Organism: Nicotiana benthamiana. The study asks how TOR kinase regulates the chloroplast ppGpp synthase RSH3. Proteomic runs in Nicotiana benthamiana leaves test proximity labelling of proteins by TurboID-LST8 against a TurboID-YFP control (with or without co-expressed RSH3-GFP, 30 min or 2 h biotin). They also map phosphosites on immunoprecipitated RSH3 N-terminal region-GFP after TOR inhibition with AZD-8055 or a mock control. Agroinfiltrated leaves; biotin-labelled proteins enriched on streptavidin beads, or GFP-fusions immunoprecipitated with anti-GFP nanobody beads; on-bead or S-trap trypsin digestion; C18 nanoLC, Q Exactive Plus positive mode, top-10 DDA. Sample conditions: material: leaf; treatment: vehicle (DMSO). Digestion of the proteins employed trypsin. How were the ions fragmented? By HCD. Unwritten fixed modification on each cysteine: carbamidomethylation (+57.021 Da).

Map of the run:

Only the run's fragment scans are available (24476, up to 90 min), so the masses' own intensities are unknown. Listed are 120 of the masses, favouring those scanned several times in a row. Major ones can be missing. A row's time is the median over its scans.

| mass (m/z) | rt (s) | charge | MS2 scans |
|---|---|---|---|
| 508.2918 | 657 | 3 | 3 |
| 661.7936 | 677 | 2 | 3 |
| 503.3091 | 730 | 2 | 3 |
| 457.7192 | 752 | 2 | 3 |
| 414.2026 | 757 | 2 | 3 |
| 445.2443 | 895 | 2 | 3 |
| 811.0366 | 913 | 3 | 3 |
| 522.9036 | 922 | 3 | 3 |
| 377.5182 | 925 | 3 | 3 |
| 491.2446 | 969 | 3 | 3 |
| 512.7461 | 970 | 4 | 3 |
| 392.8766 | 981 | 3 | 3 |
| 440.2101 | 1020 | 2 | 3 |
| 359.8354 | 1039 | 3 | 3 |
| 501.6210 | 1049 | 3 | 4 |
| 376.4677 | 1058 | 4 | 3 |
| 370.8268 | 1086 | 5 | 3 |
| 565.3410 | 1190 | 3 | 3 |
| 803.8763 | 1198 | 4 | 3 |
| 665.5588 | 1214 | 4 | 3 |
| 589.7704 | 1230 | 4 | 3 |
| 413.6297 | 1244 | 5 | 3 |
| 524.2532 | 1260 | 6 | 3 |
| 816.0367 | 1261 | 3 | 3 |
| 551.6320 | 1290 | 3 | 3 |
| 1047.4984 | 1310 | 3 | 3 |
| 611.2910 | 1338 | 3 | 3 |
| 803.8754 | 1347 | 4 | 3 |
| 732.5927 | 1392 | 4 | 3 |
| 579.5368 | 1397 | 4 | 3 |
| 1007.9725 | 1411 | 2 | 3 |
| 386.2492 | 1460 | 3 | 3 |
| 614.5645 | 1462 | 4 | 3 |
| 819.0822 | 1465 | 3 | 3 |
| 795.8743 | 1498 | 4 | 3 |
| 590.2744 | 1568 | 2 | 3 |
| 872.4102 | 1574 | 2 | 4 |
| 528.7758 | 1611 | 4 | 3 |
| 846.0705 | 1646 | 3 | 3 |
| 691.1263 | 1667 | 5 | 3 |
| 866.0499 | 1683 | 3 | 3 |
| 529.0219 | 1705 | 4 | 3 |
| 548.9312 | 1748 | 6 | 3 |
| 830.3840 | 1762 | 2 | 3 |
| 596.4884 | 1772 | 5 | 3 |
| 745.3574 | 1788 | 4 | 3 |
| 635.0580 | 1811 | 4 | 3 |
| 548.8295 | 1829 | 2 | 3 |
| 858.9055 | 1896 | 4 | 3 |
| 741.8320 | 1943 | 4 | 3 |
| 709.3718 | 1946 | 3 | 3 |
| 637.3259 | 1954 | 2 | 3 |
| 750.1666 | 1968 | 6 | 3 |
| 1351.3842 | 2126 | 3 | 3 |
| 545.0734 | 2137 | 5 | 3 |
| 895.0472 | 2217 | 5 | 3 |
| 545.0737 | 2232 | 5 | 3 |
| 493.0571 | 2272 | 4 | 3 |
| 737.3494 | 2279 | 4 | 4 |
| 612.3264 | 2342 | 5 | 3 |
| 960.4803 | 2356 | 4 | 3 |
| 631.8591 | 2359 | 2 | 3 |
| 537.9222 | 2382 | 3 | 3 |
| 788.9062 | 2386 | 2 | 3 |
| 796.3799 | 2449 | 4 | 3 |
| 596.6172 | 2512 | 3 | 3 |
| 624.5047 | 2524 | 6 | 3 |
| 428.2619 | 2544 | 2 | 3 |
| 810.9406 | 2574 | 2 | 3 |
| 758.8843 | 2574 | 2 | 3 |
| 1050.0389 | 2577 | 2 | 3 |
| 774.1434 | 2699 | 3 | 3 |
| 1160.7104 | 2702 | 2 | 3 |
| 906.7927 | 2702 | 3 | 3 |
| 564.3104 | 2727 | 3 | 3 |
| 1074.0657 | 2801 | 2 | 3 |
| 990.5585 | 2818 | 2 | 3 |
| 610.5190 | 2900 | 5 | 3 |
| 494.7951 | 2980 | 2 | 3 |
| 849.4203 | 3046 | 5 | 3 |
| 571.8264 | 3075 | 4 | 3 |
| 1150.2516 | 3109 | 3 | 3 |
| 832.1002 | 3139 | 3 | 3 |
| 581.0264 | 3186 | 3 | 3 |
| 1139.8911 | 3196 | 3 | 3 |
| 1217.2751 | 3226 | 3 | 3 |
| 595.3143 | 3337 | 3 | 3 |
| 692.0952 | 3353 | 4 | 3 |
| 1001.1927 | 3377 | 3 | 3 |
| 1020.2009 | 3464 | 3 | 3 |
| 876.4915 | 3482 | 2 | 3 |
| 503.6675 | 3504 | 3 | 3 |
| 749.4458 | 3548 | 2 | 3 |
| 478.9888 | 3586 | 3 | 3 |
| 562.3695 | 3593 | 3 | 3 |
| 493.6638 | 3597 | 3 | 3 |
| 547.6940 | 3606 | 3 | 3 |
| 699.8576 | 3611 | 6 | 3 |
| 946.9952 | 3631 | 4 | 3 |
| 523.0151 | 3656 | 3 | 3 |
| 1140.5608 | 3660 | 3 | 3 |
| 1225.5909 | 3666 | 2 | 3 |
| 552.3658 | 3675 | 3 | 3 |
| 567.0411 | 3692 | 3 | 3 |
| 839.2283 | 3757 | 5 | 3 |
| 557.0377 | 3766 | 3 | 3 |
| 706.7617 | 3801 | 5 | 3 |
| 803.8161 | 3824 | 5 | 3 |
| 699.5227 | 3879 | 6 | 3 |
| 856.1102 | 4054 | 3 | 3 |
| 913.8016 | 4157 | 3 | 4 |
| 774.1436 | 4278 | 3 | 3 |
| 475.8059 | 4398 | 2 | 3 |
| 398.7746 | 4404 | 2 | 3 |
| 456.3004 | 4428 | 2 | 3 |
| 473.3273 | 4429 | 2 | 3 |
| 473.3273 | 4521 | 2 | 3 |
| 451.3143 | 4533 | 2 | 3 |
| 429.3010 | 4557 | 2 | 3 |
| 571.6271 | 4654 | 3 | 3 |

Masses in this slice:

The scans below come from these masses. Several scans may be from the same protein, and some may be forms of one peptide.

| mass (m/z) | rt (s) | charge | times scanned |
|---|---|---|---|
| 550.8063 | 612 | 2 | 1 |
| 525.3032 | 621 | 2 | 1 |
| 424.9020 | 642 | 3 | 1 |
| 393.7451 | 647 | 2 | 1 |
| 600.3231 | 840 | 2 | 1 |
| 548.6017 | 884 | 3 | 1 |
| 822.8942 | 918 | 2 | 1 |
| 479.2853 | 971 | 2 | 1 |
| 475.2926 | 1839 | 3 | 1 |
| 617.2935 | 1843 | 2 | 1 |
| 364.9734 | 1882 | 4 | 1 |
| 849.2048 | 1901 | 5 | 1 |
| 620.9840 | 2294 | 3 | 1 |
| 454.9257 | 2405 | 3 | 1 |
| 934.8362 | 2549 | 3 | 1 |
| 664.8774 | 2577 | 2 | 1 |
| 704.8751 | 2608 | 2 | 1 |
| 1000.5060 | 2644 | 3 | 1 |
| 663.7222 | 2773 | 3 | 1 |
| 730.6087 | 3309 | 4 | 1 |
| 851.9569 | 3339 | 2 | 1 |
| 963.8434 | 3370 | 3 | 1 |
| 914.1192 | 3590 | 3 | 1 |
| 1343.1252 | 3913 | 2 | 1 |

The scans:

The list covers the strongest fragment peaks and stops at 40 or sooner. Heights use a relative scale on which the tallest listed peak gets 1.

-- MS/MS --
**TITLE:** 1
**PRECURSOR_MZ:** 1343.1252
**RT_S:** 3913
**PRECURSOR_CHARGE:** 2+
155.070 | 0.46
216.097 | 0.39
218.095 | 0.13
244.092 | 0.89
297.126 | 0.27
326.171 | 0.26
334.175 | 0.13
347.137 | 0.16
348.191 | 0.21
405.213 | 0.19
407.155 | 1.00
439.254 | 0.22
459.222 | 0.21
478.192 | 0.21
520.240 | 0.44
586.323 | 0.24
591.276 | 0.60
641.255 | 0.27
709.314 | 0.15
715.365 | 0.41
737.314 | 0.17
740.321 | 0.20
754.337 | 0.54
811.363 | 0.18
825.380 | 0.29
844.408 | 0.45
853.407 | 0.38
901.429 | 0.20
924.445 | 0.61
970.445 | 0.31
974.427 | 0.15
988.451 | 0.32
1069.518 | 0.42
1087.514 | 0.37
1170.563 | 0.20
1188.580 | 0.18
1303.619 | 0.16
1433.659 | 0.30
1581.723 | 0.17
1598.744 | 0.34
Fragment assignments: no assignments
Proposed peptide: no confident match

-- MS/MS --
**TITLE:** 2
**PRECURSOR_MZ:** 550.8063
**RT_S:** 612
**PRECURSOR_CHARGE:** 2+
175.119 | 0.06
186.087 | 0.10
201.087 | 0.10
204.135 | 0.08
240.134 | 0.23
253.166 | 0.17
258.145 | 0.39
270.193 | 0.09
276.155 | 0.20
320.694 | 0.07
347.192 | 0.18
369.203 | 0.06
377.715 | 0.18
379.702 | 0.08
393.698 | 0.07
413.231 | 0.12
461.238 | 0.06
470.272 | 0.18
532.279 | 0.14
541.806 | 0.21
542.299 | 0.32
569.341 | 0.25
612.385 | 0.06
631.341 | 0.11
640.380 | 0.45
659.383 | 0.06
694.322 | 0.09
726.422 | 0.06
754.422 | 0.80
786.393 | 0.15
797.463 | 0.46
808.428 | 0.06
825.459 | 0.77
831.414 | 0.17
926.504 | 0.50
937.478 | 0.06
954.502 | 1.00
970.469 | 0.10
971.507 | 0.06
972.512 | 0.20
Fragment assignments: 186.087 [int. AN]; 201.087 [int. AE]; 253.166 [b2-17]; 258.145 [y2-18]; 270.193 [b2]; 276.155 [y2]; 320.694 [b6^2+]; 347.192 [y3]; 369.203 [b7-17^2+]; 377.715 [b7^2+]; 413.231 [b8^2+]; 461.238 [y4]; 470.272 [b4]; 541.806 [parent-18^2+]; 542.299 [parent-17^2+]; 569.341 [b5]; 612.385 [a6]; 631.341 [y6]; 640.380 [b6]; 726.422 [a7]; 754.422 [b7]; 797.463 [a8]; 808.428 [b8-17]; 825.459 [b8]; 831.414 [y8]; 926.504 [a9]; 937.478 [b9-17]; 954.502 [b9]
Proposed peptide: LRAEVANAEK (0.99)
From: Protein FLX-like 1 (LOC104226908, A0A1U7WJ63, Nicotiana sylvestris)

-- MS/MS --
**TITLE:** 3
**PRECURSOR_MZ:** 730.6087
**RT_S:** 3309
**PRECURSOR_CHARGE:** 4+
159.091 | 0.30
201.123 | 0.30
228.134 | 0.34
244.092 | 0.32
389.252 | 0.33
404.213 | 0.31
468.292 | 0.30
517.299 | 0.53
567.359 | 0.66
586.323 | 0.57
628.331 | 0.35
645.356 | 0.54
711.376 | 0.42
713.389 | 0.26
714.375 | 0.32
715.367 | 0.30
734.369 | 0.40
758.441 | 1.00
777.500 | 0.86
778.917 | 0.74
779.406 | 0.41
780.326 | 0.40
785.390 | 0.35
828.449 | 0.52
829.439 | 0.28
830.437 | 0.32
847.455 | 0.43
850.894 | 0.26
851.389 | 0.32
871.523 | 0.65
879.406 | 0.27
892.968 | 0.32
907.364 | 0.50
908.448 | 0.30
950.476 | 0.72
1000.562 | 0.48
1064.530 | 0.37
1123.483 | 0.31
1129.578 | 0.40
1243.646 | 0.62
Fragment assignments: 389.252 [y7^2+]; 468.292 [y4]; 567.359 [y5]; 713.389 [y12^2+]; 777.500 [y7]; 778.917 [y13^2+]; 828.449 [y14^2+]; 892.968 [y15^2+]; 907.364 [b8]; 950.476 [y16^2+]; 1064.530 [y18^2+]
Proposed peptide: IGEDTFEDLDEVMDRYVDPLVAHLK (0.90)
From: Transcription elongation factor spt6 (LOC104249461, A0A1U7YJD0, Nicotiana sylvestris)

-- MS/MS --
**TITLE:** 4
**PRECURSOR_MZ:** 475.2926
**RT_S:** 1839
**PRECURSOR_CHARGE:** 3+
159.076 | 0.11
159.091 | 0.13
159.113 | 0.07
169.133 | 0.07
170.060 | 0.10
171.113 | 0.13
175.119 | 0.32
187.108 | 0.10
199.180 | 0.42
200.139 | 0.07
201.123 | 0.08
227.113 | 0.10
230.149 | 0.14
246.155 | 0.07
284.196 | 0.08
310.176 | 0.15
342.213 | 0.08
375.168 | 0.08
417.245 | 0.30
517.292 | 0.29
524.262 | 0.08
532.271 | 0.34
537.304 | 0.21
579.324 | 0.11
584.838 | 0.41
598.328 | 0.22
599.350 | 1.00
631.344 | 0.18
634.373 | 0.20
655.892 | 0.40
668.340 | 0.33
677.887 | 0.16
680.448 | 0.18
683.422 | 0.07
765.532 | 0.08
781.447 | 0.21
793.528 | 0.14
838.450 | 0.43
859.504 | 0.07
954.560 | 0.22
Fragment assignments: 175.119 [y1]; 199.180 [a2]; 201.123 [int. IS]; 417.245 [y3]; 532.271 [y4]; 599.350 [y10^2+]; 631.344 [y5]; 655.892 [y11^2+]; 680.448 [b6]; 765.532 [a7]; 793.528 [b7]; 954.560 [y8]
Proposed peptide: LISRPLLVDLER (0.99)
From: rRNA biogenesis protein RRP5 (LOC104244696, A0A1U7YI23, Nicotiana sylvestris)

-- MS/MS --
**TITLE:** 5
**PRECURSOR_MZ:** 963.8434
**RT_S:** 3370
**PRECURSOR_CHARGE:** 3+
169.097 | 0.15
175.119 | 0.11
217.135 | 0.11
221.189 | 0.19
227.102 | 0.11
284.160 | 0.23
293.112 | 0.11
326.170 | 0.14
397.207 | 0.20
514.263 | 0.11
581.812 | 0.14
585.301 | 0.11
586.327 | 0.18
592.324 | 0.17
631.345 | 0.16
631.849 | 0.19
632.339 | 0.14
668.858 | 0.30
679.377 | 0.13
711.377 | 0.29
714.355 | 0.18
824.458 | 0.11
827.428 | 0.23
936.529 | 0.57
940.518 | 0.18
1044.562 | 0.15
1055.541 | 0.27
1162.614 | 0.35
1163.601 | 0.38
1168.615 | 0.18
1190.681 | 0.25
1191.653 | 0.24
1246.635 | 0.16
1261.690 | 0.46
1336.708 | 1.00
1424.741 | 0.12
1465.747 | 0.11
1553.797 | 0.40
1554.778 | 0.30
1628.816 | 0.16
Fragment assignments: 169.097 [int. PA]; 227.102 [int. PE]; 293.112 [int. YE]; 326.170 [int. PID]; 397.207 [int. PALD]; 514.263 [y4]; 581.812 [b11^2+]; 585.301 [y5]; 631.345 [b12^2+]; 631.849 [b12^2+ M+1]; 668.858 [y12^2+]; 714.355 [y6]; 827.428 [y7]; 936.529 [b9]; 940.518 [y8]; 1055.541 [y9]; 1162.614 [b11]; 1168.615 [y10]; 1261.690 [b12]; 1336.708 [y12]; 1424.741 [b13]; 1465.747 [y13]; 1553.797 [b14]; 1628.816 [y14]
Proposed peptide: ANGVLRPIDPEVYEPALDILEAYGFK (0.90)
From: a variant or close relative of Alpha-aminoadipic semialdehyde synthase (LOC104234932, A0A1U7X449, Nicotiana sylvestris)

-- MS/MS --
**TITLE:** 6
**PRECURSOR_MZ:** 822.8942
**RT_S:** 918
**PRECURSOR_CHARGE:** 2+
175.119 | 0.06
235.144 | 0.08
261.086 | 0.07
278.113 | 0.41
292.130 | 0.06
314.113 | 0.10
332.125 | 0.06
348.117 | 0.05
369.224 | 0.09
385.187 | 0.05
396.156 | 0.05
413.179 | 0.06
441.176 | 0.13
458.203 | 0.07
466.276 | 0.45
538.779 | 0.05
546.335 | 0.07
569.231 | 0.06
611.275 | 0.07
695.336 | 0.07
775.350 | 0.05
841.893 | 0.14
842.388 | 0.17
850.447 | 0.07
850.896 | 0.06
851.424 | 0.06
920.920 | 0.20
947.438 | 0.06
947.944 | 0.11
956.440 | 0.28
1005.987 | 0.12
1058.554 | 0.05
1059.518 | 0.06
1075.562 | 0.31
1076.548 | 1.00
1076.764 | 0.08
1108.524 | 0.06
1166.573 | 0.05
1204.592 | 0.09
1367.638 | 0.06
Fragment assignments: 175.119 [y1]; 261.086 [b2-17]; 278.113 [b2]; 292.130 [int. YQ]; 369.224 [y3]; 413.179 [a3]; 441.176 [b3]; 466.276 [y4]; 538.779 [y9^2+]; 569.231 [b4]; 611.275 [int. PQ[Deamidated]QQQ]; 850.447 [y7]; 1059.518 [y9-17]; 1076.548 [y9]; 1204.592 [y10]
Proposed peptide: YNYQPQ[Deamidated]QQQPPPR (0.30) or YNYQPQQQQ[Deamidated]PPPR (0.25) or YNYQPQQ[Deamidated]QQPPPR (0.20) or YNYQPQQQ[Deamidated]QPPPR (0.20)
The site of the modification is ambiguous.
From: Nucleolar protein 3-like (LOC104235692, A0A1U7X6S7, Nicotiana sylvestris)

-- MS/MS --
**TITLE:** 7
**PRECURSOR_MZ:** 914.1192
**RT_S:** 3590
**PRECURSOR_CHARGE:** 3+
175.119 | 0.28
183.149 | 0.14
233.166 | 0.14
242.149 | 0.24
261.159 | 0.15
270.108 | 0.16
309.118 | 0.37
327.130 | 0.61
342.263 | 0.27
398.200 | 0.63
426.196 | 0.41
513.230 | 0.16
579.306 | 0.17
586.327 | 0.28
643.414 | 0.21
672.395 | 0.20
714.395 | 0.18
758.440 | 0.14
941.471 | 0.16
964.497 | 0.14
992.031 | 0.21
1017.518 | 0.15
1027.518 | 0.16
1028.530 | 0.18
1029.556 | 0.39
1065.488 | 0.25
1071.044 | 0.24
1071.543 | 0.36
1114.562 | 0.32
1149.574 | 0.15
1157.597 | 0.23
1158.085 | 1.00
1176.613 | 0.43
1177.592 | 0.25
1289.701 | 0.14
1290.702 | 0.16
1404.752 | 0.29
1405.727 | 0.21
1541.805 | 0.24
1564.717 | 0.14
Fragment assignments: 175.119 [y1]; 233.166 [int. IF-28]; 242.149 [int. LQ]; 261.159 [int. IF]; 270.108 [b3]; 309.118 [b4-18]; 327.130 [b4]; 398.200 [a5]; 426.196 [b5]; 513.230 [b6]; 643.414 [y5]; 758.440 [y6]; 1027.518 [y18^2+]; 1029.556 [y9]; 1071.044 [y19^2+]; 1071.543 [y19^2+ M+1]; 1114.562 [y20^2+]; 1149.574 [y21-17^2+]; 1158.085 [y21^2+]; 1176.613 [y10]; 1289.701 [y11]; 1290.702 [y11 M+1]; 1404.752 [y12]; 1541.805 [y13]; 1564.717 [b16]
Proposed peptide: [Gln->pyro-Glu]-QASGVSSSALQEAHDIFGDVDELLLR (0.99)
From: Transcription elongation factor spt6 (LOC104249461, A0A1U7YJD0, Nicotiana sylvestris)

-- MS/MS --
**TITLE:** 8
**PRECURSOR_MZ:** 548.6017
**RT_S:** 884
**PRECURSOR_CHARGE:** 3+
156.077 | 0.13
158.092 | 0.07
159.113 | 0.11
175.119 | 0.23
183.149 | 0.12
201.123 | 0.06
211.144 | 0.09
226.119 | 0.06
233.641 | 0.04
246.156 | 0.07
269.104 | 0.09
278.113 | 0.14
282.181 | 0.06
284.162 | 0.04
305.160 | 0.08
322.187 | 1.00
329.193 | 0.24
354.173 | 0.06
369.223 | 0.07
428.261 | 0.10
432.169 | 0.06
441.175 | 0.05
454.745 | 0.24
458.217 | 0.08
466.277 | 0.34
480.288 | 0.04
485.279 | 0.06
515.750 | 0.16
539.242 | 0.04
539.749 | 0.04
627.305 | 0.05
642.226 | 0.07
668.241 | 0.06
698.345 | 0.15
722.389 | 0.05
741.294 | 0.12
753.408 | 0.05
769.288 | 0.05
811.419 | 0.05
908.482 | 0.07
Fragment assignments: 158.092 [y1-17]; 175.119 [y1]; 233.641 [y4^2+]; 278.113 [b2]; 354.173 [int. QPQ]; 369.223 [y3]; 441.175 [b3]; 466.277 [y4]; 722.389 [y6]
Proposed peptide: YNYQPQQQQPPPR (0.99)
From: Nucleolar protein 3-like (LOC104235692, A0A1U7X6S7, Nicotiana sylvestris)

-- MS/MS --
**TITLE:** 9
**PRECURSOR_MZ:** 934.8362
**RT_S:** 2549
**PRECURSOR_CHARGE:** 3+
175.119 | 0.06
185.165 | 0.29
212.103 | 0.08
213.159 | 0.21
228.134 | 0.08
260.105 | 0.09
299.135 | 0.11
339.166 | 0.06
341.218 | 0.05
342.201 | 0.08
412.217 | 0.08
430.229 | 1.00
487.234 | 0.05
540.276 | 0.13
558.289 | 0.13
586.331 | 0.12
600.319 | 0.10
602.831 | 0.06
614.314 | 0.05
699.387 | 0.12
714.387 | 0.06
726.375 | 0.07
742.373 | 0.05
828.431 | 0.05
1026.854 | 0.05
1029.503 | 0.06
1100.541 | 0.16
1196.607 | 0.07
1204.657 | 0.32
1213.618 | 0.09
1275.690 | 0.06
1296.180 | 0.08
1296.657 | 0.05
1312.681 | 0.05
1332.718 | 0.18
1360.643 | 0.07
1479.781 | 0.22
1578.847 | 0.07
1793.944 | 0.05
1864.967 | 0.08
Fragment assignments: 185.165 [a2]; 213.159 [b2]; 228.134 [int. VAG]; 341.218 [int. LVAG]; 342.201 [b3]; 602.831 [y11^2+]; 726.375 [b8]; 1204.657 [y11]; 1275.690 [y12]; 1332.718 [y13]; 1479.781 [y14]; 1578.847 [y15]; 1793.944 [y18]; 1864.967 [y19]
Proposed peptide: VIEAGANALVAGSAVFGAPDYAEAIKGIK (0.90)
From: ribulose-phosphate 3-epimerase (LOC104244652, A0A1U7Y5L6, Nicotiana sylvestris)

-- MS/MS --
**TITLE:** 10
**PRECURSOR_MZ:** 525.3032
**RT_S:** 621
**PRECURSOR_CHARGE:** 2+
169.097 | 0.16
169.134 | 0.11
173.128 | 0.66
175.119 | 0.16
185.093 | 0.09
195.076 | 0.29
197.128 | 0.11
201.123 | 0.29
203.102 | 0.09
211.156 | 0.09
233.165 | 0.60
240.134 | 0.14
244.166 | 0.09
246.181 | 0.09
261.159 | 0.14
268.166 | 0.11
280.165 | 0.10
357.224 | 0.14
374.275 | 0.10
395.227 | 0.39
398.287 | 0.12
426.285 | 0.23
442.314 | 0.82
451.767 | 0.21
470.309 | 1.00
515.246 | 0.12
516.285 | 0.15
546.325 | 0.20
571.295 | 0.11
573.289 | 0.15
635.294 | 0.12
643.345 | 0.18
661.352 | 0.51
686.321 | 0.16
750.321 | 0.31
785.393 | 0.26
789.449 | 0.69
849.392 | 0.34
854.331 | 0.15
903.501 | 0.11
Fragment assignments: 233.165 [a2]; 246.181 [y2]; 261.159 [b2]; 374.275 [y3]; 395.227 [y7^2+]; 451.767 [y8^2+]; 546.325 [y5]; 643.345 [y6-18]; 661.352 [y6]; 789.449 [y7]; 903.501 [b8]
Proposed peptide: FLKDGDKVK (0.99)
From: Translation initiation factor IF-3 (LOC104227157, A0A1U7WTR5, Nicotiana sylvestris)

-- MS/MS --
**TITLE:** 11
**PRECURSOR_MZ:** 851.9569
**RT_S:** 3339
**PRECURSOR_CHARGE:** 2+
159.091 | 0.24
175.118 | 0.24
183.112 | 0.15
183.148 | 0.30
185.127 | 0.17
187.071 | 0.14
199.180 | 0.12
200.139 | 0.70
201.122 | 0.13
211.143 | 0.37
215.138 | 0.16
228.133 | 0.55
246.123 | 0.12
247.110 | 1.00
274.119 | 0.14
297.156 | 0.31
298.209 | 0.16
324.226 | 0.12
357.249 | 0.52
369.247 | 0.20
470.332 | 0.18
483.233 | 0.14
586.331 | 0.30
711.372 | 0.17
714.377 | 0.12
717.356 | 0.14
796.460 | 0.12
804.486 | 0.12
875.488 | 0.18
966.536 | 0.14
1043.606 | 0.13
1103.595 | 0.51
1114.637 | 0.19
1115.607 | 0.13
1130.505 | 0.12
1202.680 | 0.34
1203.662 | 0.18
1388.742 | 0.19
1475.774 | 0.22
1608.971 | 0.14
Fragment assignments: 159.091 [imm W]; 183.112 [int. LS-18]; 183.148 [int. IP-28]; 200.139 [a2]; 201.122 [int. LS]; 211.143 [int. IP]; 228.133 [b2]; 246.123 [int. SW-28]; 274.119 [int. SW]; 297.156 [b3-18]; 324.226 [int. IPI]; 357.249 [y3]; 470.332 [y4]; 483.233 [b4-18]; 875.488 [y7]; 1103.595 [y9]; 1388.742 [y11]; 1475.774 [y12]
Proposed peptide: NLSWVDIFEEIPIK (0.99)
From: Eukaryotic translation initiation factor 3 subunit H (LOC104238886, A0A1U7XPZ9, Nicotiana sylvestris)

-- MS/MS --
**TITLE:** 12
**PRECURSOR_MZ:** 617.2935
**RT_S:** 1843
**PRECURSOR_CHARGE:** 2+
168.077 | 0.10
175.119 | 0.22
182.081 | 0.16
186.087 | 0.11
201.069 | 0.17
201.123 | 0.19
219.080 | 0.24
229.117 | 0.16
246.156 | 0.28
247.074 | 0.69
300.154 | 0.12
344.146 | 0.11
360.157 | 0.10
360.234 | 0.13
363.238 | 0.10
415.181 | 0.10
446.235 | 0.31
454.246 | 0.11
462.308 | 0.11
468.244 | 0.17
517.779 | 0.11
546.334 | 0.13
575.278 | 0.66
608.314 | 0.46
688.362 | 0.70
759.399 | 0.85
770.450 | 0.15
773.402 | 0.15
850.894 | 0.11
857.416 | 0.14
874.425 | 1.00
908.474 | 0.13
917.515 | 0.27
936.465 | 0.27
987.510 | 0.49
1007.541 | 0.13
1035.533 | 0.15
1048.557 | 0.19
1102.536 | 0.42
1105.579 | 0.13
Fragment assignments: 175.119 [y1]; 201.123 [int. DL-28]; 219.080 [a2]; 229.117 [int. DL]; 246.156 [y2]; 247.074 [b2]; 300.154 [int. LDA]; 344.146 [int. DLD]; 360.157 [b3]; 415.181 [int. DLDA]; 446.235 [y4]; 575.278 [y5]; 688.362 [y6]; 759.399 [y7]; 874.425 [y8]; 987.510 [y9]; 1102.536 [y10]
Proposed peptide: MDLDALEAEAR (0.99)
From: U4/U6.U5 tri-snRNP-associated protein 1 (LOC104231627, A0A1U7X933, Nicotiana sylvestris)

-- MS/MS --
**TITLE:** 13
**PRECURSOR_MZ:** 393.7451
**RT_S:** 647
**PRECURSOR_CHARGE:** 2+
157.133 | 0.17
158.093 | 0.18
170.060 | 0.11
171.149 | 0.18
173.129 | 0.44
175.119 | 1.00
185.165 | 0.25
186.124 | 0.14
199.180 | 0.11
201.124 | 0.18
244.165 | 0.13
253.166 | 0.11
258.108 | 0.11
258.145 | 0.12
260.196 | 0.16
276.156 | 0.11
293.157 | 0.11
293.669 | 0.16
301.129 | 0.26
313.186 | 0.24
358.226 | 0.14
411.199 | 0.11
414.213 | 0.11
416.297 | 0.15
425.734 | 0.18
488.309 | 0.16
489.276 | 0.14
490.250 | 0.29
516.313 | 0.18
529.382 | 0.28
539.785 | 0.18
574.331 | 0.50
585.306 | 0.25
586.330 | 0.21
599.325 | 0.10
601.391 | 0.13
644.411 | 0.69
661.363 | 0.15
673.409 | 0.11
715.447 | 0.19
Fragment assignments: 158.093 [y1-17]; 175.119 [y1]; 258.108 [b3]; 358.226 [y6^2+]; 416.297 [y3]; 529.382 [y4]; 644.411 [y5]; 715.447 [y6]
Proposed peptide: AADLLKR (0.40) or AADLIKR (0.40)
Leucine and isoleucine cannot be told apart here.
From: Hexosyltransferase (LOC104233750, A0A1U7XGB9, Nicotiana sylvestris)

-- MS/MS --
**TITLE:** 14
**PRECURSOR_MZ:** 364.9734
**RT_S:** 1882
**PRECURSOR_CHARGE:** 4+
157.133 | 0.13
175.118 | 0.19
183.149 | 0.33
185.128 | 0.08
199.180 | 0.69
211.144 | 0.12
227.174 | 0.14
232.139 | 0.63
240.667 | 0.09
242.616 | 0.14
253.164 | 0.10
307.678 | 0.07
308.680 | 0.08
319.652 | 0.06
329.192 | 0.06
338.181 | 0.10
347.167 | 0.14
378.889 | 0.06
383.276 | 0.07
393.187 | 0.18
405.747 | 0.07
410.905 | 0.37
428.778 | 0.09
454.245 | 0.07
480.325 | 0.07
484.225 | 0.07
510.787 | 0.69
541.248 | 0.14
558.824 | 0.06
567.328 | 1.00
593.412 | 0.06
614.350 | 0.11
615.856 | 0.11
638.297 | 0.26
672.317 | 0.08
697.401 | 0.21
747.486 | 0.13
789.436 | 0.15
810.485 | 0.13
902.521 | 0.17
Fragment assignments: 175.118 [y1]; 183.149 [int. LP-28]; 199.180 [a2]; 211.144 [int. LP]; 227.174 [b2]; 232.139 [y2]; 242.616 [y4^2+]; 319.652 [y6^2+]; 347.167 [y3]; 383.276 [int. LLR]; 410.905 [y11^3+]; 454.245 [y8^2+]; 480.325 [int. PLLR]; 484.225 [y4]; 510.787 [y9^2+]; 541.248 [y5]; 567.328 [y10^2+]; 593.412 [int. PLLRI]; 615.856 [y11^2+]; 638.297 [y6]
Proposed peptide: LLPLLRIPGHDGR (0.99)
From: Manganese-dependent ADP-ribose/CDP-alcohol diphosphatase (LOC107817197, A0A1S4CBF2, Nicotiana tabacum)

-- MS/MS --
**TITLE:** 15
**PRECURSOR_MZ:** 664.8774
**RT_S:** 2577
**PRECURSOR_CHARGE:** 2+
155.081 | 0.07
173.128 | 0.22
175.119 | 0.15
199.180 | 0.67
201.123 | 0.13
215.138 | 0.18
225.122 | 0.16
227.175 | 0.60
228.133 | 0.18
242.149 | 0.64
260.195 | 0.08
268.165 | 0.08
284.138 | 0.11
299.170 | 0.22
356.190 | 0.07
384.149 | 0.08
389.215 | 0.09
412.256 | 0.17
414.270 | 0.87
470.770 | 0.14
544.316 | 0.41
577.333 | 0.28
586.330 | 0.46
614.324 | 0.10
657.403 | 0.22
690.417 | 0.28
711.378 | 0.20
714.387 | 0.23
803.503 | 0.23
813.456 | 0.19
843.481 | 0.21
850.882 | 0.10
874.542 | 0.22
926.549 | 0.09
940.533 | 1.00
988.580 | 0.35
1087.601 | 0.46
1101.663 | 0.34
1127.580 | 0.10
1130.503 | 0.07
Fragment assignments: 175.119 [y1]; 225.122 [b2-17]; 242.149 [b2]; 389.215 [b3]; 470.770 [y8^2+]; 544.316 [y5]; 657.403 [y6]; 843.481 [y7]; 940.533 [y8]; 1087.601 [y9]
Proposed peptide: LQFPWIGVVNR (0.99)
From: Dynamin-related protein 5A (LOC104214162, A0A1U7V1G4, Nicotiana sylvestris)
Further peaks fit a co-eluting peptide: ILLNALLYPGIK/2 at m/z 664.42, with 227.175 [b2]; 260.195 [y2]; 414.270 [y4]; 577.333 [y5]; 690.417 [y6]; 803.503 [y7]; 874.542 [y8]; 988.580 [y9]; 1101.663 [y10]

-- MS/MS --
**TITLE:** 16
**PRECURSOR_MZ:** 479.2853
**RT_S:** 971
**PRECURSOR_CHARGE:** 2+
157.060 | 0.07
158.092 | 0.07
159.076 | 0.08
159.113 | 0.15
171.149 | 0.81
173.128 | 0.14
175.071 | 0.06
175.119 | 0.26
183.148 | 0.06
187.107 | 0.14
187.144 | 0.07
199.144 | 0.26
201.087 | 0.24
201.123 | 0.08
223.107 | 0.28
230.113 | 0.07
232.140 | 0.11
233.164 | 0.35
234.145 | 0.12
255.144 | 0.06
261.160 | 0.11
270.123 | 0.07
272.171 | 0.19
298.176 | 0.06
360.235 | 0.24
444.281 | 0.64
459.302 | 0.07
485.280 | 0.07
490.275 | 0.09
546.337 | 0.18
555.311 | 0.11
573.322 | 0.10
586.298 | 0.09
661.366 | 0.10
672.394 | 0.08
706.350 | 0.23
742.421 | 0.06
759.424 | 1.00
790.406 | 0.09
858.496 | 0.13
Fragment assignments: 159.113 [int. VS-28]; 171.149 [a2]; 173.128 [int. LS-28]; 187.107 [int. VS]; 199.144 [b2]; 201.123 [int. LS]; 234.145 [y2]; 298.176 [int. PLS]; 444.281 [y4]; 555.311 [y5-18]; 573.322 [y5]; 672.394 [y6]; 759.424 [y7]; 858.496 [y8]
Proposed peptide: VVSVEPLSK (0.99)
From: a variant or close relative of rRNA biogenesis protein RRP5 (LOC104244696, A0A1U7YI23, Nicotiana sylvestris)

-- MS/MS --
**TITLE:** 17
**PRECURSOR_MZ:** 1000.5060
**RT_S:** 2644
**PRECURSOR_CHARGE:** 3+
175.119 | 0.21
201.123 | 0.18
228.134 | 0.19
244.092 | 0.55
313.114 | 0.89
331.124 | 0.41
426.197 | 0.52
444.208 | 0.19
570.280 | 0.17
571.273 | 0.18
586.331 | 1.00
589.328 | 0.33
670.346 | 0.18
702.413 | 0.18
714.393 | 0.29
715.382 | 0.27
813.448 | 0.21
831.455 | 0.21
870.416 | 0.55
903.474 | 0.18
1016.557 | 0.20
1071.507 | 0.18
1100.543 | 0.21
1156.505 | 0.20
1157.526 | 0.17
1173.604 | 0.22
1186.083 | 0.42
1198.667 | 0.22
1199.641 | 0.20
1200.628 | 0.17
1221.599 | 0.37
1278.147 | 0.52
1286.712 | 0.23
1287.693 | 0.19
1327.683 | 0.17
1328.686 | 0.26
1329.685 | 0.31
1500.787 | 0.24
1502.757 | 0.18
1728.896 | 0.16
Fragment assignments: 201.123 [int. SI]; 228.134 [int. IN]; 244.092 [b2]; 313.114 [b3-18]; 331.124 [b3]; 426.197 [b4-18]; 444.208 [b4]; 589.328 [y5]; 702.413 [y6]; 813.448 [y7-18]; 831.455 [y7]; 1173.604 [y10]; 1186.083 [y21^2+]; 1221.599 [y22^2+]; 1278.147 [y23^2+]; 1500.787 [y13]; 1728.896 [y15]
Proposed peptide: DQSILAGDDINQEVDVLENVEIGEQKK at M+1 (0.90)
From: U4/U6.U5 tri-snRNP-associated protein 1 (LOC104231627, A0A1U7X933, Nicotiana sylvestris)

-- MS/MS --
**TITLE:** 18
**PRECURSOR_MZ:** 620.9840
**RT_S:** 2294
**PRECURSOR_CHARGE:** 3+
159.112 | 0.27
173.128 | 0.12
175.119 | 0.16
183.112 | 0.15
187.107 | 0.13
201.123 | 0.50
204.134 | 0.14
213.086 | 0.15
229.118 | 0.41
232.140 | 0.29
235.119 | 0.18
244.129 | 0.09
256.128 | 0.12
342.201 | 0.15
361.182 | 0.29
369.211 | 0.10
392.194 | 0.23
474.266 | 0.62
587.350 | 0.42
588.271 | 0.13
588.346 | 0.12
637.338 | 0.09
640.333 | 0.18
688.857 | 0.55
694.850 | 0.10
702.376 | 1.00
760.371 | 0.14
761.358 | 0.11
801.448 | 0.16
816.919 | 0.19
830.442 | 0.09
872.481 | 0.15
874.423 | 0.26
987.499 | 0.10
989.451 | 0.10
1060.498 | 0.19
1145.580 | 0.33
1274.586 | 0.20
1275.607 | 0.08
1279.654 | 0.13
Fragment assignments: 175.119 [y1]; 201.123 [a2]; 229.118 [b2]; 232.140 [y2]; 244.129 [int. DK]; 342.201 [b3]; 361.182 [y3]; 474.266 [y4]; 587.350 [y5]; 588.271 [b5]; 637.338 [y12^2+]; 694.850 [y13^2+]; 702.376 [y6]; 760.371 [y14^2+]; 801.448 [y7]; 816.919 [y15^2+]; 872.481 [y8]; 874.423 [b8]; 987.499 [y9]; 989.451 [b9]; 1060.498 [b10]; 1145.580 [y11]; 1274.586 [b12]
Proposed peptide: IDLMDKGTDAVDILEGR (0.99)
From: Dynamin-related protein 5A (LOC104214162, A0A1U7V1G4, Nicotiana sylvestris)

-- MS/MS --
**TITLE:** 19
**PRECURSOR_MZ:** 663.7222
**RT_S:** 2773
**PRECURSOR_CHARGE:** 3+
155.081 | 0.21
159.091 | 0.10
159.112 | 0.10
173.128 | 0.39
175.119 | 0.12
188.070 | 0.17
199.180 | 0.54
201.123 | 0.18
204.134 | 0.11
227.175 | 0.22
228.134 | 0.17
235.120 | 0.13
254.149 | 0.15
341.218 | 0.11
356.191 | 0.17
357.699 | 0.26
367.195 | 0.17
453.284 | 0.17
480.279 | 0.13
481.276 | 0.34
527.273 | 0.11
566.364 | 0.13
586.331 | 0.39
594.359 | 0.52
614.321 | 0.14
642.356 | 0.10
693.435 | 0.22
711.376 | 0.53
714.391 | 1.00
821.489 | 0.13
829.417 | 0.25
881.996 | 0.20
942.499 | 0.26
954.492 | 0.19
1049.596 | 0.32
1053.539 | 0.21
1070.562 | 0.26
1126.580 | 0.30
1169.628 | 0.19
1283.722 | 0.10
Fragment assignments: 155.081 [int. PG]; 199.180 [a2]; 204.134 [y2]; 227.175 [b2]; 228.134 [int. VQ]; 235.120 [int. PH]; 254.149 [int. PGV]; 341.218 [int. LVQ]; 357.699 [y6^2+]; 367.195 [y3]; 480.279 [y4]; 481.276 [int. PGVGGL]; 527.273 [y9-17^2+]; 566.364 [a7]; 594.359 [b7]; 714.391 [y6]; 829.417 [y7]; 881.996 [y17^2+]; 942.499 [y8]; 1053.539 [y9-17]; 1070.562 [y9]; 1169.628 [y10]
Proposed peptide: ILPGVGGLLVQIDPHLYGK (0.99)
From: rRNA biogenesis protein RRP5 (LOC104244696, A0A1U7YI23, Nicotiana sylvestris)

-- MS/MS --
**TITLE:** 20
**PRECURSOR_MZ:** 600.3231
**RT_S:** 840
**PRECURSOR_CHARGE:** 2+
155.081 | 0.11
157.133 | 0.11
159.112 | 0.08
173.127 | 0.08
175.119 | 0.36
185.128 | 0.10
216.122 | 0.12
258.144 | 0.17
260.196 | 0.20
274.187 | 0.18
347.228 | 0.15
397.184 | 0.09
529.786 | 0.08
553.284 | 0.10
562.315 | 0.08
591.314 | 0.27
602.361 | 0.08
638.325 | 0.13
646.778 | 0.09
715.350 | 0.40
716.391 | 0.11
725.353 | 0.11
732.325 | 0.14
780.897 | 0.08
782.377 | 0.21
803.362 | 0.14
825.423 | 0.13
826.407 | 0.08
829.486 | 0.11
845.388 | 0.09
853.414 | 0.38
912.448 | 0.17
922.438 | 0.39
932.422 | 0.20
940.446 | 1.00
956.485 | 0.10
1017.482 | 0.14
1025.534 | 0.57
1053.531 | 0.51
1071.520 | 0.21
Fragment assignments: 260.196 [y2]; 347.228 [y3]; 562.315 [y6]; 591.314 [parent-18^2+]; 638.325 [b5]; 725.353 [b6]; 782.377 [b7]; 825.423 [a8]; 853.414 [b8]; 912.448 [a9]; 922.438 [b9-18]; 940.446 [b9]; 1025.534 [a10]; 1053.531 [b10]
Proposed peptide: [Gln->pyro-Glu]-QLRQESGASIK (0.99)
From: KH domain-containing protein At4g18375 (LOC104213134, A0A1U7VG98, Nicotiana sylvestris)

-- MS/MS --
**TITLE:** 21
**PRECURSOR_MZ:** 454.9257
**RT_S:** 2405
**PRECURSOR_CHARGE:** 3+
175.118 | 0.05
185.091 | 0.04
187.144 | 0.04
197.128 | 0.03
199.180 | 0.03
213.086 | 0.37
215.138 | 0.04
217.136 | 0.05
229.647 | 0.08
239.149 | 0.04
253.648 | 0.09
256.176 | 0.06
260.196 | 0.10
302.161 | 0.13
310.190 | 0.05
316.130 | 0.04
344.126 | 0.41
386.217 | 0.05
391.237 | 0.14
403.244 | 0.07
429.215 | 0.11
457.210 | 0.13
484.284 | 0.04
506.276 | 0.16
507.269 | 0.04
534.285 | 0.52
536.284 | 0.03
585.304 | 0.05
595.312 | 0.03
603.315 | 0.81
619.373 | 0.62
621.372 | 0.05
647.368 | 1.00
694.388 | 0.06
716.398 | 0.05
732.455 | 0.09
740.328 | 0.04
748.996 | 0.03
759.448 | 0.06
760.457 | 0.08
Fragment assignments: 185.091 [int. PD-28]; 213.086 [int. PD]; 239.149 [b2-17]; 256.176 [b2]; 260.196 [y2]; 302.161 [y5^2+]; 344.126 [int. PDM]; 386.217 [b3-17]; 391.237 [y3]; 403.244 [b3]; 457.210 [int. IPDM]; 534.285 [b4]; 585.304 [y5-18]; 603.315 [y5]; 619.373 [a5]; 647.368 [b5]; 716.398 [y6]; 732.455 [a6]; 760.457 [b6]
Proposed peptide: VRFMIIPDMLK (0.99)
From: Small nuclear ribonucleoprotein Sm D3 (LOC104215804, A0A1U7VCC2, Nicotiana sylvestris)

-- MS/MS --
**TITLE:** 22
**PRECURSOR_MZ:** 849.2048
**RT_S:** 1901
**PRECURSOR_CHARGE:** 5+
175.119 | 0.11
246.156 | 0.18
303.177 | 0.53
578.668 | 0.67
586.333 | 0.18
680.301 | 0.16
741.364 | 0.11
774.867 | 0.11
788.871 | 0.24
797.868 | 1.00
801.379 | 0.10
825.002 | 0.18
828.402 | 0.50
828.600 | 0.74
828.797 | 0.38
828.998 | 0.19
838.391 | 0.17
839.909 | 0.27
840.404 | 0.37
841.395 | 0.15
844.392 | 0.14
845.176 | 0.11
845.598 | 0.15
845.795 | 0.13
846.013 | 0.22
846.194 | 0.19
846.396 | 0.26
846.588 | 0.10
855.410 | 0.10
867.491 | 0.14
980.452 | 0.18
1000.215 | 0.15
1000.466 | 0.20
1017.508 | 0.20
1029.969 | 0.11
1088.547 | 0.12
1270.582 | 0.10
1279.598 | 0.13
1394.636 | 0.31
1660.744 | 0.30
Fragment assignments: no assignments
Proposed peptide: unidentified

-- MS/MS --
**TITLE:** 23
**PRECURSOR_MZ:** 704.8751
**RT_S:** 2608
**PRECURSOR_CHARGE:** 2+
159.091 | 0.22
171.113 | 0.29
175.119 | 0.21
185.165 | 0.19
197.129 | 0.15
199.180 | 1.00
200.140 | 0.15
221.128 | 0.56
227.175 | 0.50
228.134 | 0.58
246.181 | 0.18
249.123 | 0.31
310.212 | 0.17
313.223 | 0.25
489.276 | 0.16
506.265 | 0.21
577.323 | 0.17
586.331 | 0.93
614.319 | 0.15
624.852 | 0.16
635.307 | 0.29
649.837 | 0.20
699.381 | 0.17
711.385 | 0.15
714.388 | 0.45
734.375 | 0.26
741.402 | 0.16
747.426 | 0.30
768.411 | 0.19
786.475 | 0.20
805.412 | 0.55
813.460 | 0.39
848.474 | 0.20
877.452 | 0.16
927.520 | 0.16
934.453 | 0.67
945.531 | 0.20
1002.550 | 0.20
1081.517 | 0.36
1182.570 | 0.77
Fragment assignments: 171.113 [int. AV]; 199.180 [a2]; 221.128 [int. TF-28]; 227.175 [b2]; 246.181 [y2]; 249.123 [int. TF]; 310.212 [b3-18]; 506.265 [y4]; 635.307 [y5]; 734.375 [y6]; 805.412 [y7]; 934.453 [y8]; 1081.517 [y9]; 1182.570 [y10]
Proposed peptide: LLTFEAVEEMVK (0.99)
From: Chorismate mutase (LOC107788688, A0A1S3ZNK5, Nicotiana tabacum)

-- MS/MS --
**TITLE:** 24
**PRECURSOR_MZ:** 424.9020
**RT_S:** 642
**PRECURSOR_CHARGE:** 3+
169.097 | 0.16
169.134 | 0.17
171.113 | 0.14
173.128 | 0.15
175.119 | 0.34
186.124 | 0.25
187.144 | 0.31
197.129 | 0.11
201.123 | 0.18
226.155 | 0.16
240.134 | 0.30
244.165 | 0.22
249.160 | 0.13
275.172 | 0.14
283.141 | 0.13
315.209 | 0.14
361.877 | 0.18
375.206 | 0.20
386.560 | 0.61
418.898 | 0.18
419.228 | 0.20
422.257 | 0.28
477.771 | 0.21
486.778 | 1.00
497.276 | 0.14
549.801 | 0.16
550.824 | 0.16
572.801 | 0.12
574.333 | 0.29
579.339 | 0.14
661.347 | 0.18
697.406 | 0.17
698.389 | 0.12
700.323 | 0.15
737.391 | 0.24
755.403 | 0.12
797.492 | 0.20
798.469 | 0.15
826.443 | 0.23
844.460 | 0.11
Fragment assignments: 201.123 [y2-17]; 275.172 [y3]; 283.141 [b3-18]; 315.209 [y6^2+]; 386.560 [y11^3+]; 418.898 [parent-18^3+]; 419.228 [parent-17^3+]; 422.257 [y8^2+]; 477.771 [y9-18^2+]; 486.778 [y9^2+]; 550.824 [y10^2+]; 579.339 [y11^2+]
Proposed peptide: DGKEVDRVVGAK (0.99)
From: Thioredoxin H-type 1 (LOC104213281, A0A1U7VFE4, Nicotiana sylvestris)

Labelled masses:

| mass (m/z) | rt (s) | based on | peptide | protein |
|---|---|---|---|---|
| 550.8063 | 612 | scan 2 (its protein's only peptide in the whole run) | LRAEVANAEK | Protein FLX-like 1 (A0A1U7WJ63) (rests on one peptide) |
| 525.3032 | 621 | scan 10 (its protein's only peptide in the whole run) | FLKDGDKVK | Translation initiation factor IF-3 (A0A1U7WTR5) (rests on one peptide) |
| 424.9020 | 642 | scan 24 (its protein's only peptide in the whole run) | DGKEVDRVVGAK | Thioredoxin H-type 1 (A0A1U7VFE4) (rests on one peptide) |
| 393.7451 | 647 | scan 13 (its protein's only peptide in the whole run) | AADLLKR (I or L uncertain) | Hexosyltransferase (A0A1U7XGB9) (rests on one peptide) |
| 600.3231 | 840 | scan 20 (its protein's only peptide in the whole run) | [Gln->pyro-Glu]-QLRQESGASIK | KH domain-containing protein At4g18375 (A0A1U7VG98) (rests on one peptide) |
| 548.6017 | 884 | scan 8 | YNYQPQQQQPPPR | Nucleolar protein 3-like (A0A1U7X6S7) |
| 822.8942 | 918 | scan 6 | YNYQPQ[Deamidated]QQQPPPR (site uncertain) | Nucleolar protein 3-like (A0A1U7X6S7) |
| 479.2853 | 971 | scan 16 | VVSVEPLSK | a variant or close relative of rRNA biogenesis protein RRP5 (A0A1U7YI23) |
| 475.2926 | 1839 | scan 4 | LISRPLLVDLER | rRNA biogenesis protein RRP5 (A0A1U7YI23) |
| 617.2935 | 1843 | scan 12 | MDLDALEAEAR | U4/U6.U5 tri-snRNP-associated protein 1 (A0A1U7X933) |
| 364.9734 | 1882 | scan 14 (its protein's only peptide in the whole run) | LLPLLRIPGHDGR | Manganese-dependent ADP-ribose/CDP-alcohol diphosphatase (A0A1S4CBF2) (rests on one peptide) |
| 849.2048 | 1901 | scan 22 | unlabelled | - |
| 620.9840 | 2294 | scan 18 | IDLMDKGTDAVDILEGR | Dynamin-related protein 5A (A0A1U7V1G4) |
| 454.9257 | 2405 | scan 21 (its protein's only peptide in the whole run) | VRFMIIPDMLK | Small nuclear ribonucleoprotein Sm D3 (A0A1U7VCC2) (rests on one peptide) |
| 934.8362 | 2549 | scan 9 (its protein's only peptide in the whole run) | VIEAGANALVAGSAVFGAPDYAEAIKGIK | ribulose-phosphate 3-epimerase (A0A1U7Y5L6) (rests on one peptide) |
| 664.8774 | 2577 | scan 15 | LQFPWIGVVNR | Dynamin-related protein 5A (A0A1U7V1G4) |
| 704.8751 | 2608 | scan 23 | LLTFEAVEEMVK | Chorismate mutase (A0A1S3ZNK5) |
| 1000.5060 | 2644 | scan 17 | DQSILAGDDINQEVDVLENVEIGEQKK at M+1 | U4/U6.U5 tri-snRNP-associated protein 1 (A0A1U7X933) |
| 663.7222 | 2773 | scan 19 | ILPGVGGLLVQIDPHLYGK | rRNA biogenesis protein RRP5 (A0A1U7YI23) |
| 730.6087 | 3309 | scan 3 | IGEDTFEDLDEVMDRYVDPLVAHLK | Transcription elongation factor spt6 (A0A1U7YJD0) |
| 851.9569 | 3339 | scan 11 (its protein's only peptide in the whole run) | NLSWVDIFEEIPIK | Eukaryotic translation initiation factor 3 subunit H (A0A1U7XPZ9) (rests on one peptide) |
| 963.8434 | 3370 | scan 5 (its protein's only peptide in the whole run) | ANGVLRPIDPEVYEPALDILEAYGFK | a variant or close relative of Alpha-aminoadipic semialdehyde synthase (A0A1U7X449) (rests on one peptide) |
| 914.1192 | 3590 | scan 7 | [Gln->pyro-Glu]-QASGVSSSALQEAHDIFGDVDELLLR | Transcription elongation factor spt6 (A0A1U7YJD0) |
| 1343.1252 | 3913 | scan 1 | unlabelled | - |

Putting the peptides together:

- Scans 3 and 7: 2 peptides of Transcription elongation factor spt6 (LOC104249461, A0A1U7YJD0, Nicotiana sylvestris). These scans cover residues 224-249 and 1338-1362 of its 1643 residues.
- Scans 4, 16 and 19: 3 peptides of rRNA biogenesis protein RRP5 (LOC104244696, A0A1U7YI23, Nicotiana sylvestris) or of its close relatives.
- Scans 12 and 17: 2 peptides of U4/U6.U5 tri-snRNP-associated protein 1 (LOC104231627, A0A1U7X933, Nicotiana sylvestris). These scans cover residues 382-408 and 519-529 of its 873 residues.
- Scans 15 and 18: 2 peptides of Dynamin-related protein 5A (LOC104214162, A0A1U7V1G4, Nicotiana sylvestris). These scans cover residues 212-228 and 232-242 of its 609 residues.